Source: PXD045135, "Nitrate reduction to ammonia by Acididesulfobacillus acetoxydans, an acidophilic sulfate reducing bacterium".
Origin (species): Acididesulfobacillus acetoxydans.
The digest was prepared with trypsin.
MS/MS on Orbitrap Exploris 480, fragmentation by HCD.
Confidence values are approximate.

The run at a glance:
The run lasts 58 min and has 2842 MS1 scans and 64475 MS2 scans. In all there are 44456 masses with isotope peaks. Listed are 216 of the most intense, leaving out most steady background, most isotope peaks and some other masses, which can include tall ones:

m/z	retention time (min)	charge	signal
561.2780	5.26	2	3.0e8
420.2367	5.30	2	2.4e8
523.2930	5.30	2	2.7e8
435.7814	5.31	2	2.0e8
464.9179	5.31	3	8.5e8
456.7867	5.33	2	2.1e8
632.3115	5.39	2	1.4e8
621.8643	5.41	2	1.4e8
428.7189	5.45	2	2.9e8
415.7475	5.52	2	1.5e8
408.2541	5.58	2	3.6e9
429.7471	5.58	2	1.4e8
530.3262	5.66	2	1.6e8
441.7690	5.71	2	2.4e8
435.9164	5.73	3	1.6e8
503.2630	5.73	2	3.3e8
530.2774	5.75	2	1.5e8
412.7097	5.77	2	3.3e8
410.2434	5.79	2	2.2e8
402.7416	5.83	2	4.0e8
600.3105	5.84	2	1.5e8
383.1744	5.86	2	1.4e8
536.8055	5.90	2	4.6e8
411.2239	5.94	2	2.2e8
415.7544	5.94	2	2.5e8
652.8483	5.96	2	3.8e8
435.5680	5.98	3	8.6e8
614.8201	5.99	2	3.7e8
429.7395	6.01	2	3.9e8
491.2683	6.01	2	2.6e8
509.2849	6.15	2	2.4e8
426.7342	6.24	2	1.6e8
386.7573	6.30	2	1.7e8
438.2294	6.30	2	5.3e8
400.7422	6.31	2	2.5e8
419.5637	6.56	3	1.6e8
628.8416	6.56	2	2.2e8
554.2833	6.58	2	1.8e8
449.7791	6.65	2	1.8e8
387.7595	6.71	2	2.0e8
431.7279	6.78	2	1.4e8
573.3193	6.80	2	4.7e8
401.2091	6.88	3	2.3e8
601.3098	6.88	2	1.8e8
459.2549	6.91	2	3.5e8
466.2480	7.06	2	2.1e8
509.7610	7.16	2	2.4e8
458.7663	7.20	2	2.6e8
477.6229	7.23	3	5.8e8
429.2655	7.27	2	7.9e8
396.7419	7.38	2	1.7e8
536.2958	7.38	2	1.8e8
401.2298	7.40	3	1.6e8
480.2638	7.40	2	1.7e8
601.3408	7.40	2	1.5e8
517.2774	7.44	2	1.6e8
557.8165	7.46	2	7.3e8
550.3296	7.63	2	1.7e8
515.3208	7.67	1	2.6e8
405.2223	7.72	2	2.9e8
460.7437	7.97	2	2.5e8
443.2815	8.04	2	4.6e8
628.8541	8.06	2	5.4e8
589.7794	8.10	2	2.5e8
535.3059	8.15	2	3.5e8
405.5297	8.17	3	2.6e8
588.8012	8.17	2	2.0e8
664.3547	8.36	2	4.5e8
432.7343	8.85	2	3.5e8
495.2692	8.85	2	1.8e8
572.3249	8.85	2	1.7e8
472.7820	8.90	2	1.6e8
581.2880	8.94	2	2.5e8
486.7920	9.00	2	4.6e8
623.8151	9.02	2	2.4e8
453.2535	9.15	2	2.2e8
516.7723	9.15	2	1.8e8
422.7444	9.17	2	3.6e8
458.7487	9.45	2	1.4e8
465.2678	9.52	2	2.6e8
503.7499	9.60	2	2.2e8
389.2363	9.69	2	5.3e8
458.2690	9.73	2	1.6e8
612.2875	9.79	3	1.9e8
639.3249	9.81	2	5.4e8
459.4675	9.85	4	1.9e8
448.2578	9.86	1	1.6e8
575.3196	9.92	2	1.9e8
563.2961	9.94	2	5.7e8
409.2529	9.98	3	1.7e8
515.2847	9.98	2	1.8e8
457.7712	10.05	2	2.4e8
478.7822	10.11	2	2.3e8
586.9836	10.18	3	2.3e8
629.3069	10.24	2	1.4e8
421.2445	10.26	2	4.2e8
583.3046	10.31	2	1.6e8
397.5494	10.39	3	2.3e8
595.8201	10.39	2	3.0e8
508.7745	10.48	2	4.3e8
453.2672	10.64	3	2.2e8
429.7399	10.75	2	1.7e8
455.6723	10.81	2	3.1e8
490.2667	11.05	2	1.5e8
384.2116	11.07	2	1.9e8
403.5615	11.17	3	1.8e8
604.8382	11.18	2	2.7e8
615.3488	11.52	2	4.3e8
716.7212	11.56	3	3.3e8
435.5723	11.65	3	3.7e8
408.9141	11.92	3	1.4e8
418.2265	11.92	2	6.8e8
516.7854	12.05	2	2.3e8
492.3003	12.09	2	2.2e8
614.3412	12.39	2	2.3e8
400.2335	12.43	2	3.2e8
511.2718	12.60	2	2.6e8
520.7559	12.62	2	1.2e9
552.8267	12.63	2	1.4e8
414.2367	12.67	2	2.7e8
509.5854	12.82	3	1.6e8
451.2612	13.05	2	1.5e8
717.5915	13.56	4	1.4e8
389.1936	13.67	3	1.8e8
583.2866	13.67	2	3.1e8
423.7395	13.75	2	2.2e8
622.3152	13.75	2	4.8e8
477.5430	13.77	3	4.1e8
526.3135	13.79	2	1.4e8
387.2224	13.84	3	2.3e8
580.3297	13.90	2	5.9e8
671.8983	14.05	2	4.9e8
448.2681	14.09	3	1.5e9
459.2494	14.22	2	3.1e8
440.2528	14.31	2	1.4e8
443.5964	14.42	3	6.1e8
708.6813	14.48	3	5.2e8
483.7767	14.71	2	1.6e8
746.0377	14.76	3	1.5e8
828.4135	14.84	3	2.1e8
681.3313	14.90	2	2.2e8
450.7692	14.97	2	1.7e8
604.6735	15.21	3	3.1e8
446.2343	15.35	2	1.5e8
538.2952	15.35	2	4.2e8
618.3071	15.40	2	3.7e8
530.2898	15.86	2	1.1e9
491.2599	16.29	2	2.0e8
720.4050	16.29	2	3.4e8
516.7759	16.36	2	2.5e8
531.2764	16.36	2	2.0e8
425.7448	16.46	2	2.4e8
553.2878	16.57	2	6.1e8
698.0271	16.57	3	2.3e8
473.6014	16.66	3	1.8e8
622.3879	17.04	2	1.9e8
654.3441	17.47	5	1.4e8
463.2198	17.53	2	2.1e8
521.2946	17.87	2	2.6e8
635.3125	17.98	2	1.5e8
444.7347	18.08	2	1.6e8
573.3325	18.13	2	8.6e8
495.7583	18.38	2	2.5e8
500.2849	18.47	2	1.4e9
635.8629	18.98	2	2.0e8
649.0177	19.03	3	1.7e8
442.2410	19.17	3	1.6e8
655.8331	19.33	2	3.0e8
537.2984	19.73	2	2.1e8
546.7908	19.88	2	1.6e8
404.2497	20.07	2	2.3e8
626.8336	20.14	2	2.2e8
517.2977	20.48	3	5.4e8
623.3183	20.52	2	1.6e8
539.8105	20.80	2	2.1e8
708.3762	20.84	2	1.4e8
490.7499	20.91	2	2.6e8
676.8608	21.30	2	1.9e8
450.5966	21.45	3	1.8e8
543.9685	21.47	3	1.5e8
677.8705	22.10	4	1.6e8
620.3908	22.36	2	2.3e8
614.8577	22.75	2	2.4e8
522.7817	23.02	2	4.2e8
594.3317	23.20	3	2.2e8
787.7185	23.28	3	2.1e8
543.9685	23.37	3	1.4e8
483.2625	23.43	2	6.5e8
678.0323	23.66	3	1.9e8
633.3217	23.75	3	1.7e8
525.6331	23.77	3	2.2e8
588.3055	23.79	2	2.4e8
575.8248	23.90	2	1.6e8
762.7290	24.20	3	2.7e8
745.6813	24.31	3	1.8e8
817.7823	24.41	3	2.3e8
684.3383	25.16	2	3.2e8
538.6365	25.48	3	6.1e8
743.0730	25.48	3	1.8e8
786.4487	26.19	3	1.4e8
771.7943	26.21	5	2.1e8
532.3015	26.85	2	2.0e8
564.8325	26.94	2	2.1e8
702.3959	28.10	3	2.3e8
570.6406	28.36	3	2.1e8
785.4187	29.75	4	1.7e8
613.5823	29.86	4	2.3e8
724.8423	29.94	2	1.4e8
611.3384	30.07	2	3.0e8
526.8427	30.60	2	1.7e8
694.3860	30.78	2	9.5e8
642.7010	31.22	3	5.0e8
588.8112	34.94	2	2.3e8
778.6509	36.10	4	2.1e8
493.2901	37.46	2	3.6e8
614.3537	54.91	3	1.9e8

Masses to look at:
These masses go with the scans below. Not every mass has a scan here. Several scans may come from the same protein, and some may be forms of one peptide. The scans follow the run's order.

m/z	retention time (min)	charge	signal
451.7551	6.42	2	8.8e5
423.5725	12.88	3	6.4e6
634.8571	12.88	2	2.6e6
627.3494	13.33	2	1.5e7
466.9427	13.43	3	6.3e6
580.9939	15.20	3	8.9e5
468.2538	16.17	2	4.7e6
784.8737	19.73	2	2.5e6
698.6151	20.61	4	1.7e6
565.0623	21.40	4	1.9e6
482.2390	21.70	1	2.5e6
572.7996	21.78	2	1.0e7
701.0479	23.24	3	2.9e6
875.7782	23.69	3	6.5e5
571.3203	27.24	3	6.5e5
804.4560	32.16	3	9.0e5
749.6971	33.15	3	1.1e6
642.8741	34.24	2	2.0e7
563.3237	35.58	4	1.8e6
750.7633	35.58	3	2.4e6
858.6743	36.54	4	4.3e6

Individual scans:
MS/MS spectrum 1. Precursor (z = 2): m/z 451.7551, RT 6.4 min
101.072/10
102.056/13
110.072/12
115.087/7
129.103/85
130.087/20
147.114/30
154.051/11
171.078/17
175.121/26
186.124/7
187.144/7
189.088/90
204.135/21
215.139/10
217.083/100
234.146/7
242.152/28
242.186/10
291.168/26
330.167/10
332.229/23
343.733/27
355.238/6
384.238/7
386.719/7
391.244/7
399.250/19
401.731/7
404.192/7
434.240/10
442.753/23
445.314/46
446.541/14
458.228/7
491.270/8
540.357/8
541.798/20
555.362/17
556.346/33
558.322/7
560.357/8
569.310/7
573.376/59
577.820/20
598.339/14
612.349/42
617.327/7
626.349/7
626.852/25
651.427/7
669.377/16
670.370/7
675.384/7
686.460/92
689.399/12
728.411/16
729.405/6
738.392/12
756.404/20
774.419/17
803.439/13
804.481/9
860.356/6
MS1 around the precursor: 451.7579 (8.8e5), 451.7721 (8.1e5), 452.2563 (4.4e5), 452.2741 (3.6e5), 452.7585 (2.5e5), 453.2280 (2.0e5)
Top candidate: VQRLDGSK (90%)
From: Propeptide PepSY amd peptidase M4 (DEACI_1129, A0A8S0XAY7)
Peak labels: 101.072 = immonium Q, 129.103 = y1-H2O, 130.087 = y1-NH3, 147.114 = y1, 234.146 = y2, 291.168 = y3, 384.238 = b3, 442.753 = prec-H2O^2+, 612.349 = b5, 669.377 = b6, 675.384 = y6, 728.411 = a7, 738.392 = b7-H2O, 756.404 = b7, 803.439 = y7

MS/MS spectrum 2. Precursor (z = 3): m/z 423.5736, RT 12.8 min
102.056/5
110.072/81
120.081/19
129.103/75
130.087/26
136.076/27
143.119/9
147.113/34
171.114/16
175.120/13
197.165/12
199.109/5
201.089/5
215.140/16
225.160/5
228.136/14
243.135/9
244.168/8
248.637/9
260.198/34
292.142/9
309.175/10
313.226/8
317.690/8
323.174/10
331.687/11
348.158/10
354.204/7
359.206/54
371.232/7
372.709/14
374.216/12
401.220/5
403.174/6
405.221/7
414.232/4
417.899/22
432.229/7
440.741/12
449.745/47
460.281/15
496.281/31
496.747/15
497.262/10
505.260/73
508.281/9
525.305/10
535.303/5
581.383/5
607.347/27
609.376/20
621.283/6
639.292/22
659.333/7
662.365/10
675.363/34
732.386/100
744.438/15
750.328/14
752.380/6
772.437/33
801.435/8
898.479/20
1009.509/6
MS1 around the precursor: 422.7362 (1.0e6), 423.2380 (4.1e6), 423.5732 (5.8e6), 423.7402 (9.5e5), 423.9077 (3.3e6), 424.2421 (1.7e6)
Top candidate: KIEPGHFAEIK (99%)
From: Propeptide PepSY amd peptidase M4 (DEACI_1129, A0A8S0XAY7)
Peak labels: 102.056 = immonium E, 110.072 = immonium H, 120.081 = immonium F, 129.103 = y1-H2O, 130.087 = y1-NH3, 147.113 = y1, 201.089 = int AE, 215.140 = int IE-CO, 225.160 = b2-NH3, 243.135 = int IE, 260.198 = y2, 292.142 = int PGH, 323.174 = b6-NH3^2+, 331.687 = b6^2+, 348.158 = int FAE, 354.204 = b3-NH3, 371.232 = b3, 372.709 = y6^2+, 401.220 = y7^2+, 405.221 = b7^2+, 417.899 = prec-NH3^3+, 432.229 = b8-NH3^2+, 440.741 = b8^2+, 449.745 = y8^2+, 460.281 = y4, 496.747 = b9-NH3^2+, 505.260 = b9^2+, 508.281 = b5-NH3, 525.305 = b5, 607.347 = y5, 639.292 = int PGHFAE, 662.365 = b6, 801.435 = y7, 898.479 = y8, 1009.509 = b9
Probable second peptide in the scan: RIPELYHPSR [z=3] - 175.120 = y1, 359.206 = y3, 609.376 = b5, 659.333 = y5, 772.437 = b6

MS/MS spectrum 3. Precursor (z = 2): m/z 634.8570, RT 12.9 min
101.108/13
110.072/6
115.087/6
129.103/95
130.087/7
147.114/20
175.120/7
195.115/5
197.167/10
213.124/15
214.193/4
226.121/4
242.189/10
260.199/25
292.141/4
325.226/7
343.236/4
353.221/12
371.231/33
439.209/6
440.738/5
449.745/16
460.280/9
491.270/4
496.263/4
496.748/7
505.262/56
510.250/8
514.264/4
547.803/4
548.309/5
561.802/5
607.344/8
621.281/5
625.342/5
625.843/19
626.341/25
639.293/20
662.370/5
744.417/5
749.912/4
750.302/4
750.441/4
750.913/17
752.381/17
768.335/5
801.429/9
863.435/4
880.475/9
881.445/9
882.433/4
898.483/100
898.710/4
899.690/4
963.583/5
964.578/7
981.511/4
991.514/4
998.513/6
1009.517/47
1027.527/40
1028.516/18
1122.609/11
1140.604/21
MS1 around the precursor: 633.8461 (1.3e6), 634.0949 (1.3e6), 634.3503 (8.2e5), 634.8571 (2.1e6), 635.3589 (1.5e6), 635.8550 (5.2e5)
Same neutral mass as scan 2, at another charge and at about the same time. The peaks in common include scan 2's b9^2+, y1, y2, y4, y5, y7, y8 and y8^2+.
Top candidate: KIEPGHFAEIK (99%)
From: Propeptide PepSY amd peptidase M4 (DEACI_1129, A0A8S0XAY7)
Peak labels: 101.108 = a1, 110.072 = immonium H, 129.103 = y1-H2O, 130.087 = y1-NH3, 147.114 = y1, 214.193 = a2, 242.189 = b2, 260.199 = y2, 292.141 = int PGH, 343.236 = a3, 353.221 = b3-H2O, 371.231 = b3, 439.209 = int PGHF, 440.738 = b8^2+, 449.745 = y8^2+, 460.280 = y4, 496.263 = b9-H2O^2+, 496.748 = b9-NH3^2+, 505.262 = b9^2+, 510.250 = int PGHFA, 514.264 = y9^2+, 561.802 = b10^2+, 607.344 = y5, 625.843 = prec-H2O^2+, 626.341 = prec-NH3^2+, 639.293 = int PGHFAE, 662.370 = b6, 744.417 = y6, 801.429 = y7, 863.435 = b8-NH3, 880.475 = b8, 881.445 = y8-NH3, 898.483 = y8, 991.514 = b9-H2O, 1009.517 = b9, 1027.527 = y9, 1122.609 = b10, 1140.604 = y10

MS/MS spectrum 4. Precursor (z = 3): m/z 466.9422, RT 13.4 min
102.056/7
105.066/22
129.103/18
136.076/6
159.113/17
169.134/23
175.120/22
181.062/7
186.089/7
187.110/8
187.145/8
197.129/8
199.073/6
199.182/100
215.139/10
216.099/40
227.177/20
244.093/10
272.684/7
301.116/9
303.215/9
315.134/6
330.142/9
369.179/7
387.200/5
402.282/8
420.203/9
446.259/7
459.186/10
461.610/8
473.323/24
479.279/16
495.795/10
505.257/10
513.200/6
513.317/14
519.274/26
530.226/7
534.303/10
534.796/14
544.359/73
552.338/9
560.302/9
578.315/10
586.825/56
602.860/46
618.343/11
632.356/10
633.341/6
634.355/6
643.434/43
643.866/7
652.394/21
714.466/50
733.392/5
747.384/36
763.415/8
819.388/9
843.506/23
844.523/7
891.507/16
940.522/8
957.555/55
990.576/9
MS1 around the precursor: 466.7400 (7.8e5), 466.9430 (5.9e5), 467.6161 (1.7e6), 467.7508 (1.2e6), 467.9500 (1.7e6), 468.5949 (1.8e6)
Top candidate: LISQNEAVAAVKR (99%)
From: Propeptide PepSY amd peptidase M4 (DEACI_1129, A0A8S0XAY7)
Peak labels: 102.056 = immonium E, 175.120 = y1, 199.182 = a2, 216.099 = int SQ, 227.177 = b2, 244.093 = int NE, 272.684 = y5^2+, 303.215 = y2, 315.134 = int NEA, 330.142 = int SQN, 402.282 = y3, 459.186 = int SQNE, 473.323 = y4, 479.279 = y9^2+, 534.303 = y10-H2O^2+, 534.796 = y10-NH3^2+, 544.359 = y5, 578.315 = y11-NH3^2+, 586.825 = y11^2+, 634.355 = y12-H2O^2+, 643.434 = y6, 714.466 = y7, 843.506 = y8, 940.522 = y9-NH3, 957.555 = y9
Probable second peptide in the scan: ANDIVNMR [z=2] - 186.089 = b2, 301.116 = b3, 420.203 = y3, 519.274 = y4, 632.356 = y5, 747.384 = y6

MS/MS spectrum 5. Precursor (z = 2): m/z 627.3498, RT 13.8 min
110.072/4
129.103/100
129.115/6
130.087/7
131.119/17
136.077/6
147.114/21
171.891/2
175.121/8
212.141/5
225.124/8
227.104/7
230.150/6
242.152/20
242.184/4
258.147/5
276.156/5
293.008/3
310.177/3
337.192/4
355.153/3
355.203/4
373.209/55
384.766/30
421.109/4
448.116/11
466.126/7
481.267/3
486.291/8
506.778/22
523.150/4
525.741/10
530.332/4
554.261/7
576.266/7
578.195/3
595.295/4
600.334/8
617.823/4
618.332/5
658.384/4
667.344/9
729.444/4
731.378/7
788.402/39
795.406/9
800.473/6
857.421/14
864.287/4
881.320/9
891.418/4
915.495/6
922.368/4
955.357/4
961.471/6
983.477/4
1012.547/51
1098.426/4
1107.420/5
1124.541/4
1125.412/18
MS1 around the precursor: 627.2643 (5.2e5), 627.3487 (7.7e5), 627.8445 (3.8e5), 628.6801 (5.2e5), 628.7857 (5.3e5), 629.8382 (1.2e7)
Top candidate: IQPDAAQAIAQK (99%)
From: Propeptide PepSY amd peptidase M4 (DEACI_1129, A0A8S0XAY7)
Peak labels: 129.103 = y1-H2O, 130.087 = y1-NH3, 147.114 = y1, 225.124 = b2-NH3, 242.152 = b2, 258.147 = y2-NH3, 506.778 = y10^2+, 530.332 = y5, 554.261 = int PDAAQA, 795.406 = b8, 800.473 = y8, 915.495 = y9, 1012.547 = y10

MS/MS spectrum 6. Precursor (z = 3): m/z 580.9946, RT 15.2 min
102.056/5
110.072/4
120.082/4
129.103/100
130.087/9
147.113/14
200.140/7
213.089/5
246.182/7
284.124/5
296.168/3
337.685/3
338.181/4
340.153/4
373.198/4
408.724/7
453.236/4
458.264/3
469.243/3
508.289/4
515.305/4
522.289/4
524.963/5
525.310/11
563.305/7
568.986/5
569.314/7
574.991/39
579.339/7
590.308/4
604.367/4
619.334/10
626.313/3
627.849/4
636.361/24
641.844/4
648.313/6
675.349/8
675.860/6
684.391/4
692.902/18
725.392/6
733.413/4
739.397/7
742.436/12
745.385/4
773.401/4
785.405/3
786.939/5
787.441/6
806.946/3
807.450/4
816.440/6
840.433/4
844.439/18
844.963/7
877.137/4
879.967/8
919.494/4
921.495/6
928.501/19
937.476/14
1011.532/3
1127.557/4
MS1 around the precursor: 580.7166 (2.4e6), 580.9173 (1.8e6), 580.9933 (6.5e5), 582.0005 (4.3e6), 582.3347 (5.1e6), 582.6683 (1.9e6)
Top candidate: none found

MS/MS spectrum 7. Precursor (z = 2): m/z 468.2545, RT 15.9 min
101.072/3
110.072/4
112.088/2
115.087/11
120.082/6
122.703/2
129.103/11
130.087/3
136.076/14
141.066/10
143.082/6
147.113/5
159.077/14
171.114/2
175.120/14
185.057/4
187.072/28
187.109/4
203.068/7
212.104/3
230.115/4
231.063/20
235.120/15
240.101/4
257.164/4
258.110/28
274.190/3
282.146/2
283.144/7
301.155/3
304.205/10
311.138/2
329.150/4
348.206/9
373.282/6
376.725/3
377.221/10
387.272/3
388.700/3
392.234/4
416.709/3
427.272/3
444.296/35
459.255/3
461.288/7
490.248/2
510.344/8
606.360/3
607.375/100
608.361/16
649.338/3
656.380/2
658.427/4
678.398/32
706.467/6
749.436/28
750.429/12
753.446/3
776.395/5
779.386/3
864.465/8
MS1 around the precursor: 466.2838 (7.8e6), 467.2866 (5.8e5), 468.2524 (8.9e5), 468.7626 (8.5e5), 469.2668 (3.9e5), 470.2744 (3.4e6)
Top candidate: ADAAYGLVR (99%)
From: Propeptide PepSY amd peptidase M4 (DEACI_1129, A0A8S0XAY7)
Peak labels: 112.088 = immonium R-NH3, 136.076 = immonium Y, 159.077 = a2, 175.120 = y1, 187.072 = b2, 230.115 = a3, 240.101 = b3-H2O, 257.164 = y2-NH3, 258.110 = b3, 274.190 = y2, 301.155 = a4, 311.138 = b4-H2O, 329.150 = b4, 387.272 = y3, 427.272 = y4-NH3, 444.296 = y4, 459.255 = prec-H2O^2+, 678.398 = y6, 749.436 = y7, 864.465 = y8

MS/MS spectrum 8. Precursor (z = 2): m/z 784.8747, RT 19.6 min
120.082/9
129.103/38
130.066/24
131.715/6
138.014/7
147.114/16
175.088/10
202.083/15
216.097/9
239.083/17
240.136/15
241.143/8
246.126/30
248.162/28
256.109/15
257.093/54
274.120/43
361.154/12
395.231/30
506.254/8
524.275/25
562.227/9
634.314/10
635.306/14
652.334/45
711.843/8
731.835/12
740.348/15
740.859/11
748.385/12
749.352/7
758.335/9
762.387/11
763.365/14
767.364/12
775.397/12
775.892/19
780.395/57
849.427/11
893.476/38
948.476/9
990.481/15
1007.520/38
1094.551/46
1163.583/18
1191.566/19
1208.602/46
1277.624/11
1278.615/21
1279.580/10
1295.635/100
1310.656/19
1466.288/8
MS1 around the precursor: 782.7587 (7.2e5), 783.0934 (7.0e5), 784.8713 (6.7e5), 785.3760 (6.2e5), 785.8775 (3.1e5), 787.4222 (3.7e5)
Top candidate: unassigned

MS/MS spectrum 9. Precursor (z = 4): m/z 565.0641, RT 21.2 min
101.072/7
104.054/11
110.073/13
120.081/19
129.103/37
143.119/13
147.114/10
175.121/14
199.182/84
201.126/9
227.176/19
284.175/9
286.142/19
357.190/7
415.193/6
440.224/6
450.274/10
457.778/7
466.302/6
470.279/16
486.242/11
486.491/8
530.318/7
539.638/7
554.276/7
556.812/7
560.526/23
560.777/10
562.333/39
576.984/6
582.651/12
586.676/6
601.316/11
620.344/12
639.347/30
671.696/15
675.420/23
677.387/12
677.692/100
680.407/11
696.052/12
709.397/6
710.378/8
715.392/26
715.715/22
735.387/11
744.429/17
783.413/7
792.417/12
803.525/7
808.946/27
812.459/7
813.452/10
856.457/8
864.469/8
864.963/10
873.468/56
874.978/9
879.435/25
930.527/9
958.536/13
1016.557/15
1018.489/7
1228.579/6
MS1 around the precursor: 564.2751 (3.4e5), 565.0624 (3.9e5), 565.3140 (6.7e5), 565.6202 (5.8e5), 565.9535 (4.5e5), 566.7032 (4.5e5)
Top candidate: LLDGLEEEARAEQKIGTTKR (99%)
From: Adenylosuccinate synthetase (purA, A0A8S0WE23)
Peak labels: 101.072 = immonium Q, 175.121 = y1, 199.182 = a2, 227.176 = b2, 286.142 = int LDG, 457.778 = y8-NH3^2+, 539.638 = y14^3+, 562.333 = y5, 582.651 = y15^3+, 620.344 = y16^3+, 639.347 = y17^3+, 675.420 = y6, 677.692 = y18^3+, 715.392 = y19^3+, 744.429 = y13^2+, 783.413 = b14-NH3^2+, 803.525 = y7, 808.946 = y14^2+, 864.469 = y15-H2O^2+, 864.963 = y15-NH3^2+, 873.468 = y15^2+, 958.536 = y17^2+
Probable second peptide in the scan: KNNLMSQSDFFVHK [z=3] - 147.114 = y1, 284.175 = y2, 357.190 = b3, 470.279 = b4, 530.318 = y4, 601.316 = b5, 677.387 = y5

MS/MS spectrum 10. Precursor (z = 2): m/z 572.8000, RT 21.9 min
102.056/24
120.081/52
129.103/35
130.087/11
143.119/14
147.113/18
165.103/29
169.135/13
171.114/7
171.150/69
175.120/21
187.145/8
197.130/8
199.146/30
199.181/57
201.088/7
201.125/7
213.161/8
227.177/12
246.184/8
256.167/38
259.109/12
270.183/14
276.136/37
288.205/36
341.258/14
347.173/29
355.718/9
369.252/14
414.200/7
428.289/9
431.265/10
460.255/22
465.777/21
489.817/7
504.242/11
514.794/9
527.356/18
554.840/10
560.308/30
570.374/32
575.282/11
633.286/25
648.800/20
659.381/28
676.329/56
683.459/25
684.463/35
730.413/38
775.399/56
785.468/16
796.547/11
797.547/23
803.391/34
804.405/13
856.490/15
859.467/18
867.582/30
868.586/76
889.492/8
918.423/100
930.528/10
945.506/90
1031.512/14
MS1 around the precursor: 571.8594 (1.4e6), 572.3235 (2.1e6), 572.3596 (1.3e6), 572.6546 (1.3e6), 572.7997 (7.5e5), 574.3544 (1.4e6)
Top candidate: LLDGLEEEAR (99%)
From: Adenylosuccinate synthetase (purA, A0A8S0WE23)
Peak labels: 102.056 = immonium E, 175.120 = y1, 199.181 = a2, 227.177 = b2, 504.242 = y4, 633.286 = y5, 803.391 = y7, 918.423 = y8, 1031.512 = y9
Probable second peptide in the scan: VVGLVTDGDLR [z=2] - 199.146 = b2, 256.167 = b3, 288.205 = y2, 369.252 = b4, 460.255 = y4, 575.282 = y5, 676.329 = y6, 775.399 = y7, 945.506 = y9

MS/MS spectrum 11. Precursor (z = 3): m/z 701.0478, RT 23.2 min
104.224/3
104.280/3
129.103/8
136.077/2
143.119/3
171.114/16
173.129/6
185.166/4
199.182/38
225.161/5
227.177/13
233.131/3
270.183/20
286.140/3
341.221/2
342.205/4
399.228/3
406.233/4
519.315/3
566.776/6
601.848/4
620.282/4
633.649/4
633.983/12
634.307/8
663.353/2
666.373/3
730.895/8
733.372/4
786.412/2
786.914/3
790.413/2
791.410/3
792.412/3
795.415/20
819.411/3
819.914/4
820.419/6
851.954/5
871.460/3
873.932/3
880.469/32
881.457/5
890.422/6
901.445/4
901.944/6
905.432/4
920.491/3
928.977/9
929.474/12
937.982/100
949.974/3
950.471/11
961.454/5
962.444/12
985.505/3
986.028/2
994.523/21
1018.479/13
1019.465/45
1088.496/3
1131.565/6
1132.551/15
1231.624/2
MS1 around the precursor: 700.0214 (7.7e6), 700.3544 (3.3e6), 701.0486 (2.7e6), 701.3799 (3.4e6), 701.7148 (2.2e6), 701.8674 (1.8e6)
Against scan 9, this peptide measures about 156.11 Da lighter. The peaks in common include that scan's b2. Shifted by that mass, divided by the ion's charge: that scan's y5 to 406.233 (y4 here), y6 to 519.315 (y5 here), y13^2+ to 666.373 (y12^2+ here), y14^2+ to 730.895 (y13^2+ here), y15^2+ to 795.415 (y14^2+ here).
Top candidate: LLDGLEEEARAEQKIGTTK (99%)
From: Adenylosuccinate synthetase (purA, A0A8S0WE23)
Peak labels: 129.103 = y1-H2O, 199.182 = a2, 227.177 = b2, 286.140 = int LDG, 342.205 = b3, 399.228 = b4, 406.233 = y4, 519.315 = y5, 601.848 = y11^2+, 663.353 = y18^3+, 666.373 = y12^2+, 730.895 = y13^2+, 786.412 = y14-H2O^2+, 786.914 = y14-H2O^2+ 13C, 795.415 = y14^2+, 851.954 = y15^2+, 871.460 = y16-H2O^2+, 880.469 = y16^2+, 928.977 = y17-H2O^2+, 929.474 = y17-NH3^2+, 937.982 = y17^2+, 994.523 = y18^2+
Probable second peptide in the scan: VAVIGGGDVAMDAAR [z=2] - 171.114 = b2, 270.183 = b3, 733.372 = y7, 962.444 = y10, 1019.465 = y11, 1132.551 = y12, 1231.624 = y13

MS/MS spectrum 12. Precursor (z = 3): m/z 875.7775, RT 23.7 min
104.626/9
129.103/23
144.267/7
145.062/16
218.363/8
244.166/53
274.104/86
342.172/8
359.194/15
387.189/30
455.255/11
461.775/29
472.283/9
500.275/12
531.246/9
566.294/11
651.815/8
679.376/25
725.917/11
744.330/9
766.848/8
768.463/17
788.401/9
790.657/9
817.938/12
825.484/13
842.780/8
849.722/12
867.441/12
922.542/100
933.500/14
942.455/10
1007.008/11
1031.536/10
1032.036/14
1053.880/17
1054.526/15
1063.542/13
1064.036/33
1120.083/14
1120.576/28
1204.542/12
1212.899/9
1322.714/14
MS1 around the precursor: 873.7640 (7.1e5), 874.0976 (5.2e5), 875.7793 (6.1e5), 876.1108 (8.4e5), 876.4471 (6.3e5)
Top candidate: SGEILNM[+15.9949]NNWKGTNQPGPSVQIPK (90%)
From: Propeptide PepSY amd peptidase M4 (DEACI_1129, A0A8S0XAY7)
Peak labels: 129.103 = y1-H2O, 145.062 = b2, 244.166 = y2, 274.104 = b3, 359.194 = a4, 387.189 = b4, 461.775 = y9^2+, 472.283 = a5, 500.275 = b5, 566.294 = int PGPSVQ, 725.917 = y14^2+, 744.330 = b7-NH3, 768.463 = y7, 825.484 = y8, 867.441 = y16-NH3^2+, 922.542 = y9, 1031.536 = y19-CH4SO^2+, 1032.036 = y19-CH4SO^2+ 13C, 1054.526 = y19-H2O^2+, 1063.542 = y19^2+, 1120.083 = y20^2+, 1120.576 = y20^2+ 13C, 1322.714 = y13

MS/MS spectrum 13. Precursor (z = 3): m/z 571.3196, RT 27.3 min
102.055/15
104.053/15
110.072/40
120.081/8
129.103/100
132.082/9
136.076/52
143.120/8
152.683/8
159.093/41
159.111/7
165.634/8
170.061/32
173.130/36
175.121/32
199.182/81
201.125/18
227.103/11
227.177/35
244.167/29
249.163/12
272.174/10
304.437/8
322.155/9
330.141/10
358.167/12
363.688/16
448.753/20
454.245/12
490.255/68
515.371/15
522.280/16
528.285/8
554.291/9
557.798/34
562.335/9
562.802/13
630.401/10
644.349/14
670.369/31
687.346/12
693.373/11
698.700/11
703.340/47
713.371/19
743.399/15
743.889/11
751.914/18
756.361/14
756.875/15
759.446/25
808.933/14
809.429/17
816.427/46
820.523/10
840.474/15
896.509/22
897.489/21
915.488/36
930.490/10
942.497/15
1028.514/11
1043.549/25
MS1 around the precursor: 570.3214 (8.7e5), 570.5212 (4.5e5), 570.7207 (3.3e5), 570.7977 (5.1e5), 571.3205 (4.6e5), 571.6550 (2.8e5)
Top candidate: LLISGNAQVIMPYHR (99%)
From: Adenylosuccinate synthetase (purA, A0A8S0WE23)
Peak labels: 104.053 = immonium M, 110.072 = immonium H, 136.076 = immonium Y, 175.121 = y1, 199.182 = a2, 227.177 = b2, 330.141 = int SGNA, 522.280 = y8^2+, 554.291 = y4-H2O, 557.798 = y9^2+, 703.340 = y5, 743.399 = y13^2+, 816.427 = y6, 915.488 = y7, 1043.549 = y8

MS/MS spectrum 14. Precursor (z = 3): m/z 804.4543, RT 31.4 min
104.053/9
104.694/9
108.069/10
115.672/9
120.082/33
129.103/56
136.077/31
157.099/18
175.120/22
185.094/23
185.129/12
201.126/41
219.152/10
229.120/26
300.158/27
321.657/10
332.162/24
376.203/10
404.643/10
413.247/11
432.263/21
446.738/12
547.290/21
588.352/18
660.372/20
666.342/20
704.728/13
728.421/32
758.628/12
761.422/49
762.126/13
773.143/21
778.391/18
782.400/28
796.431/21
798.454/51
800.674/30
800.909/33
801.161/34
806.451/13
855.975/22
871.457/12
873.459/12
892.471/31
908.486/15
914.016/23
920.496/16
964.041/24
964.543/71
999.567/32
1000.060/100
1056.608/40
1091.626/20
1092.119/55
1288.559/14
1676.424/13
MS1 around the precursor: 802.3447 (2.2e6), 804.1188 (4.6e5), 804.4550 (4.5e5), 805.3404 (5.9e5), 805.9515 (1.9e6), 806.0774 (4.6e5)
Top candidate: no confident match

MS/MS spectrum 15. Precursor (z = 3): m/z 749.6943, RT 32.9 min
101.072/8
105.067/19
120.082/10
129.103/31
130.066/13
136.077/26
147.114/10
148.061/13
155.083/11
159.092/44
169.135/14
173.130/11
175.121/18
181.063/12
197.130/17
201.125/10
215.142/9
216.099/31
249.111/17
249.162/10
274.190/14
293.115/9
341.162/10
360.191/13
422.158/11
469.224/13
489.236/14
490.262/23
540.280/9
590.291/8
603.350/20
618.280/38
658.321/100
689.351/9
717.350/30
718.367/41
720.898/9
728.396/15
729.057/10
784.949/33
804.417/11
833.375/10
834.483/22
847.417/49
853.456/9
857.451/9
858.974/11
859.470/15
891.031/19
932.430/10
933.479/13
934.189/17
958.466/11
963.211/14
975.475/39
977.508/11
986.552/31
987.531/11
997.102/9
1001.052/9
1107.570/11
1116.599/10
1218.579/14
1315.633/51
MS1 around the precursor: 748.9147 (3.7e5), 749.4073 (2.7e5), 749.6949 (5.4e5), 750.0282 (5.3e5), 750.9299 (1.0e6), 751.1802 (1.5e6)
Top candidate: SQPVYEEVPGWQEDLSEVR (99%)
From: Adenylosuccinate synthetase (purA, A0A8S0WE23)
Peak labels: 101.072 = immonium Q, 136.077 = immonium Y, 155.083 = int PG, 159.092 = immonium W, 169.135 = int PV-CO, 173.130 = int LS-CO, 175.121 = y1, 197.130 = int PV, 201.125 = int LS, 216.099 = b2, 274.190 = y2, 293.115 = int YE, 341.162 = int PGW, 360.191 = int PVY, 422.158 = int YEE, 469.224 = int PGWQ, 489.236 = int PVYE, 490.262 = y4, 603.350 = y5, 618.280 = int PVYEE, 658.321 = y11^2+, 717.350 = int PVYEEV, 718.367 = y6, 833.375 = b7, 847.417 = y7, 932.430 = b8, 958.466 = y8-NH3, 975.475 = y8, 1218.579 = y10, 1315.633 = y11

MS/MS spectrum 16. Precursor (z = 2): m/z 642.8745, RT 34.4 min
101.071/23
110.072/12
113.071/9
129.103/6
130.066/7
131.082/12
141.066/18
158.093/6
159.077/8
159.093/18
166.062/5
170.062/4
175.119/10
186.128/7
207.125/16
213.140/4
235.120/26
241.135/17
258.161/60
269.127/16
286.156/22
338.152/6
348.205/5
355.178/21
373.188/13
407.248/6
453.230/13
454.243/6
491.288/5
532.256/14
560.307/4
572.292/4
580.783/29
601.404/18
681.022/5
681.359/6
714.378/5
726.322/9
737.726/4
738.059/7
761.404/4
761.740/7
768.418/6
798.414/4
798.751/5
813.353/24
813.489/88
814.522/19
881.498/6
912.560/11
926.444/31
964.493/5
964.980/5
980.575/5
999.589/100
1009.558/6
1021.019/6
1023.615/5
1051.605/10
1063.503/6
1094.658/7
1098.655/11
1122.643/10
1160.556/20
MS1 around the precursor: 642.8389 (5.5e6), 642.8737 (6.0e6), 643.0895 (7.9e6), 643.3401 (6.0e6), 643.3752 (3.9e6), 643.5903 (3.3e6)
Top candidate: WVSVPDSLILR (99%)
From: Propeptide PepSY amd peptidase M4 (DEACI_1129, A0A8S0XAY7)
Peak labels: 158.093 = y1-NH3, 159.093 = immonium W, 175.119 = y1, 258.161 = a2, 286.156 = b2, 355.178 = b3-H2O, 373.188 = b3, 407.248 = y7^2+, 454.243 = b4-H2O, 491.288 = y9-H2O^2+, 601.404 = y5, 813.489 = y7, 912.560 = y8, 999.589 = y9, 1098.655 = y10
Probable second peptide in the scan: GTQAAVLVDRFHIPHISTGDMFR [z=4] - 159.077 = b2, 453.230 = y3, 726.322 = y6, 813.353 = y7, 926.444 = y8, 1063.503 = y9, 1160.556 = y10

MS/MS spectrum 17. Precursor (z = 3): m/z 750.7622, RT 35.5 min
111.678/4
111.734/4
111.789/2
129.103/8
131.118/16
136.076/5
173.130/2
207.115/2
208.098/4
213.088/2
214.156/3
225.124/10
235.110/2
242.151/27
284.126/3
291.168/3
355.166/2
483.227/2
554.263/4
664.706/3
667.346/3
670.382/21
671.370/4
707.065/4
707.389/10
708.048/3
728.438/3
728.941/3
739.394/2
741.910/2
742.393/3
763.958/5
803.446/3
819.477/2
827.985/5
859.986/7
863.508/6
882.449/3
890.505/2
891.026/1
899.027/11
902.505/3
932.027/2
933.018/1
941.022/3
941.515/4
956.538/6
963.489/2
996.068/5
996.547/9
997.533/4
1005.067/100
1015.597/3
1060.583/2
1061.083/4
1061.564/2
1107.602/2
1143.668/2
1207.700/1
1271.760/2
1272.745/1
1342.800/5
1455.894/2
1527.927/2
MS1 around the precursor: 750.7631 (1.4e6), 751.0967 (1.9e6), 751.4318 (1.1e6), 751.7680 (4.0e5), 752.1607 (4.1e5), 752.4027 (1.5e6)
Top candidate: IQPDAAQAIAQKLVQRLDGSK (99%)
From: Propeptide PepSY amd peptidase M4 (DEACI_1129, A0A8S0XAY7)
Peak labels: 129.103 = y1-H2O, 213.088 = int PD, 214.156 = a2, 225.124 = b2-NH3, 242.151 = b2, 284.126 = int PDA, 291.168 = y3, 355.166 = int PDAA, 554.263 = int PDAAQA, 670.382 = y19^3+, 728.438 = y13^2+, 728.941 = y13^2+ 13C, 763.958 = y14^2+, 803.446 = y7, 819.477 = y15-NH3^2+, 827.985 = y15^2+, 863.508 = y16^2+, 890.505 = y17-NH3^2+, 899.027 = y17^2+, 902.505 = y8, 956.538 = y18^2+, 996.068 = y19-H2O^2+, 996.547 = y19-NH3^2+, 1005.067 = y19^2+, 1015.597 = y9, 1060.583 = y20-NH3^2+, 1061.083 = y20-NH3^2+ 13C, 1271.760 = y11, 1342.800 = y12

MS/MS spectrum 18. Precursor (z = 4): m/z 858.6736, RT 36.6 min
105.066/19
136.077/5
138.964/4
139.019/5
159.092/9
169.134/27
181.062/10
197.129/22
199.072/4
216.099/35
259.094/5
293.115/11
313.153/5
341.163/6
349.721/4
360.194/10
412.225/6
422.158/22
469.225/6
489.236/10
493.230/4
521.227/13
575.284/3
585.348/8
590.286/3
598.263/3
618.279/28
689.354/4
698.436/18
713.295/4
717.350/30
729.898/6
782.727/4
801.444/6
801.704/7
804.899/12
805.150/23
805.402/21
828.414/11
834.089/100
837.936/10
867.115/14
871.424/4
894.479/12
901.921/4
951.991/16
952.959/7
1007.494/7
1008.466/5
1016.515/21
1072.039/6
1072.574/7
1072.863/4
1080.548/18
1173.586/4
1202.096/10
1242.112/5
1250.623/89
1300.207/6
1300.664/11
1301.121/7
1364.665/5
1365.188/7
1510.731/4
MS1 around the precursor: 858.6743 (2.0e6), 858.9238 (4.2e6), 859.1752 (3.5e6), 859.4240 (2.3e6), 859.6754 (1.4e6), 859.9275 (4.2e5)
Top candidate: SQPVYEEVPGWQEDLSEVRNFEDLPKNAR (99%)
From: Adenylosuccinate synthetase (purA, A0A8S0WE23)
Peak labels: 136.077 = immonium Y, 159.092 = immonium W, 169.134 = int PV-CO, 197.129 = int PV, 199.072 = b2-NH3, 216.099 = b2, 259.094 = int EE, 293.115 = int YE, 313.153 = b3, 341.163 = int PGW, 349.721 = y6^2+, 360.194 = int PVY, 412.225 = b4, 422.158 = int YEE, 469.225 = int PGWQ, 489.236 = int PVYE, 521.227 = int VYEE, 575.284 = b5, 585.348 = y5, 598.263 = int PGWQE, 618.279 = int PVYEE, 698.436 = y6, 713.295 = int PGWQED, 717.350 = int PVYEEV, 729.898 = y12^2+, 782.727 = y19^3+, 804.899 = y27^4+, 805.150 = y27^4+ 13C, 805.402 = y27^4+ 13C2, 834.089 = y21^3+, 837.936 = y14^2+, 867.115 = y22^3+, 894.479 = y15^2+, 951.991 = y16^2+, 1007.494 = y25^3+, 1016.515 = y17^2+, 1072.039 = y18-NH3^2+, 1072.863 = y27^3+, 1080.548 = y18^2+, 1173.586 = y19^2+, 1202.096 = y20^2+, 1242.112 = y21-NH3^2+, 1250.623 = y21^2+, 1510.731 = y25^2+

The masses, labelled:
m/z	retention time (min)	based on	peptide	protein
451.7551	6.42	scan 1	VQRLDGSK	Propeptide PepSY amd peptidase M4 (A0A8S0XAY7)
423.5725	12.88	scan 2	KIEPGHFAEIK	Propeptide PepSY amd peptidase M4 (A0A8S0XAY7)
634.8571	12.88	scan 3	KIEPGHFAEIK	Propeptide PepSY amd peptidase M4 (A0A8S0XAY7)
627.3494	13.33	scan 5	IQPDAAQAIAQK	Propeptide PepSY amd peptidase M4 (A0A8S0XAY7)
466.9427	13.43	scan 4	LISQNEAVAAVKR	Propeptide PepSY amd peptidase M4 (A0A8S0XAY7)
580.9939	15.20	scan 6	unlabelled	-
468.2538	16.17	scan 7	ADAAYGLVR	Propeptide PepSY amd peptidase M4 (A0A8S0XAY7)
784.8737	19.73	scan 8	unlabelled	-
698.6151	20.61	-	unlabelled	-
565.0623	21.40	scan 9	LLDGLEEEARAEQKIGTTKR	purA
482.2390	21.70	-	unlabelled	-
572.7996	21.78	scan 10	LLDGLEEEAR	purA
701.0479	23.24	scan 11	LLDGLEEEARAEQKIGTTK	purA
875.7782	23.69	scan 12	SGEILNM[+15.9949]NNWKGTNQPGPSVQIPK	Propeptide PepSY amd peptidase M4 (A0A8S0XAY7)
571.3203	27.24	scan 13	LLISGNAQVIMPYHR	purA
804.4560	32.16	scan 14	unlabelled	-
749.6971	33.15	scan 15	SQPVYEEVPGWQEDLSEVR	purA
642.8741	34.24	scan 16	WVSVPDSLILR	Propeptide PepSY amd peptidase M4 (A0A8S0XAY7)
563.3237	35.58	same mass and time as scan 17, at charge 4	IQPDAAQAIAQKLVQRLDGSK	Propeptide PepSY amd peptidase M4 (A0A8S0XAY7)
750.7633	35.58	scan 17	IQPDAAQAIAQKLVQRLDGSK	Propeptide PepSY amd peptidase M4 (A0A8S0XAY7)
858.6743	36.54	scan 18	SQPVYEEVPGWQEDLSEVRNFEDLPKNAR	purA

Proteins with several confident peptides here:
- Scans 1, 2, 3, 4, 5, 7, 12, 16 and 17: 8 peptides of Propeptide PepSY amd peptidase M4 (DEACI_1129, A0A8S0XAY7). These scans cover residues 121-165, 342-365, 442-452 and 745-753 of its 762 residues.
- Scans 9, 10, 11, 13, 15 and 18: 6 peptides of Adenylosuccinate synthetase (purA, A0A8S0WE23). These scans cover residues 96-130 and 366-394 of its 427 residues.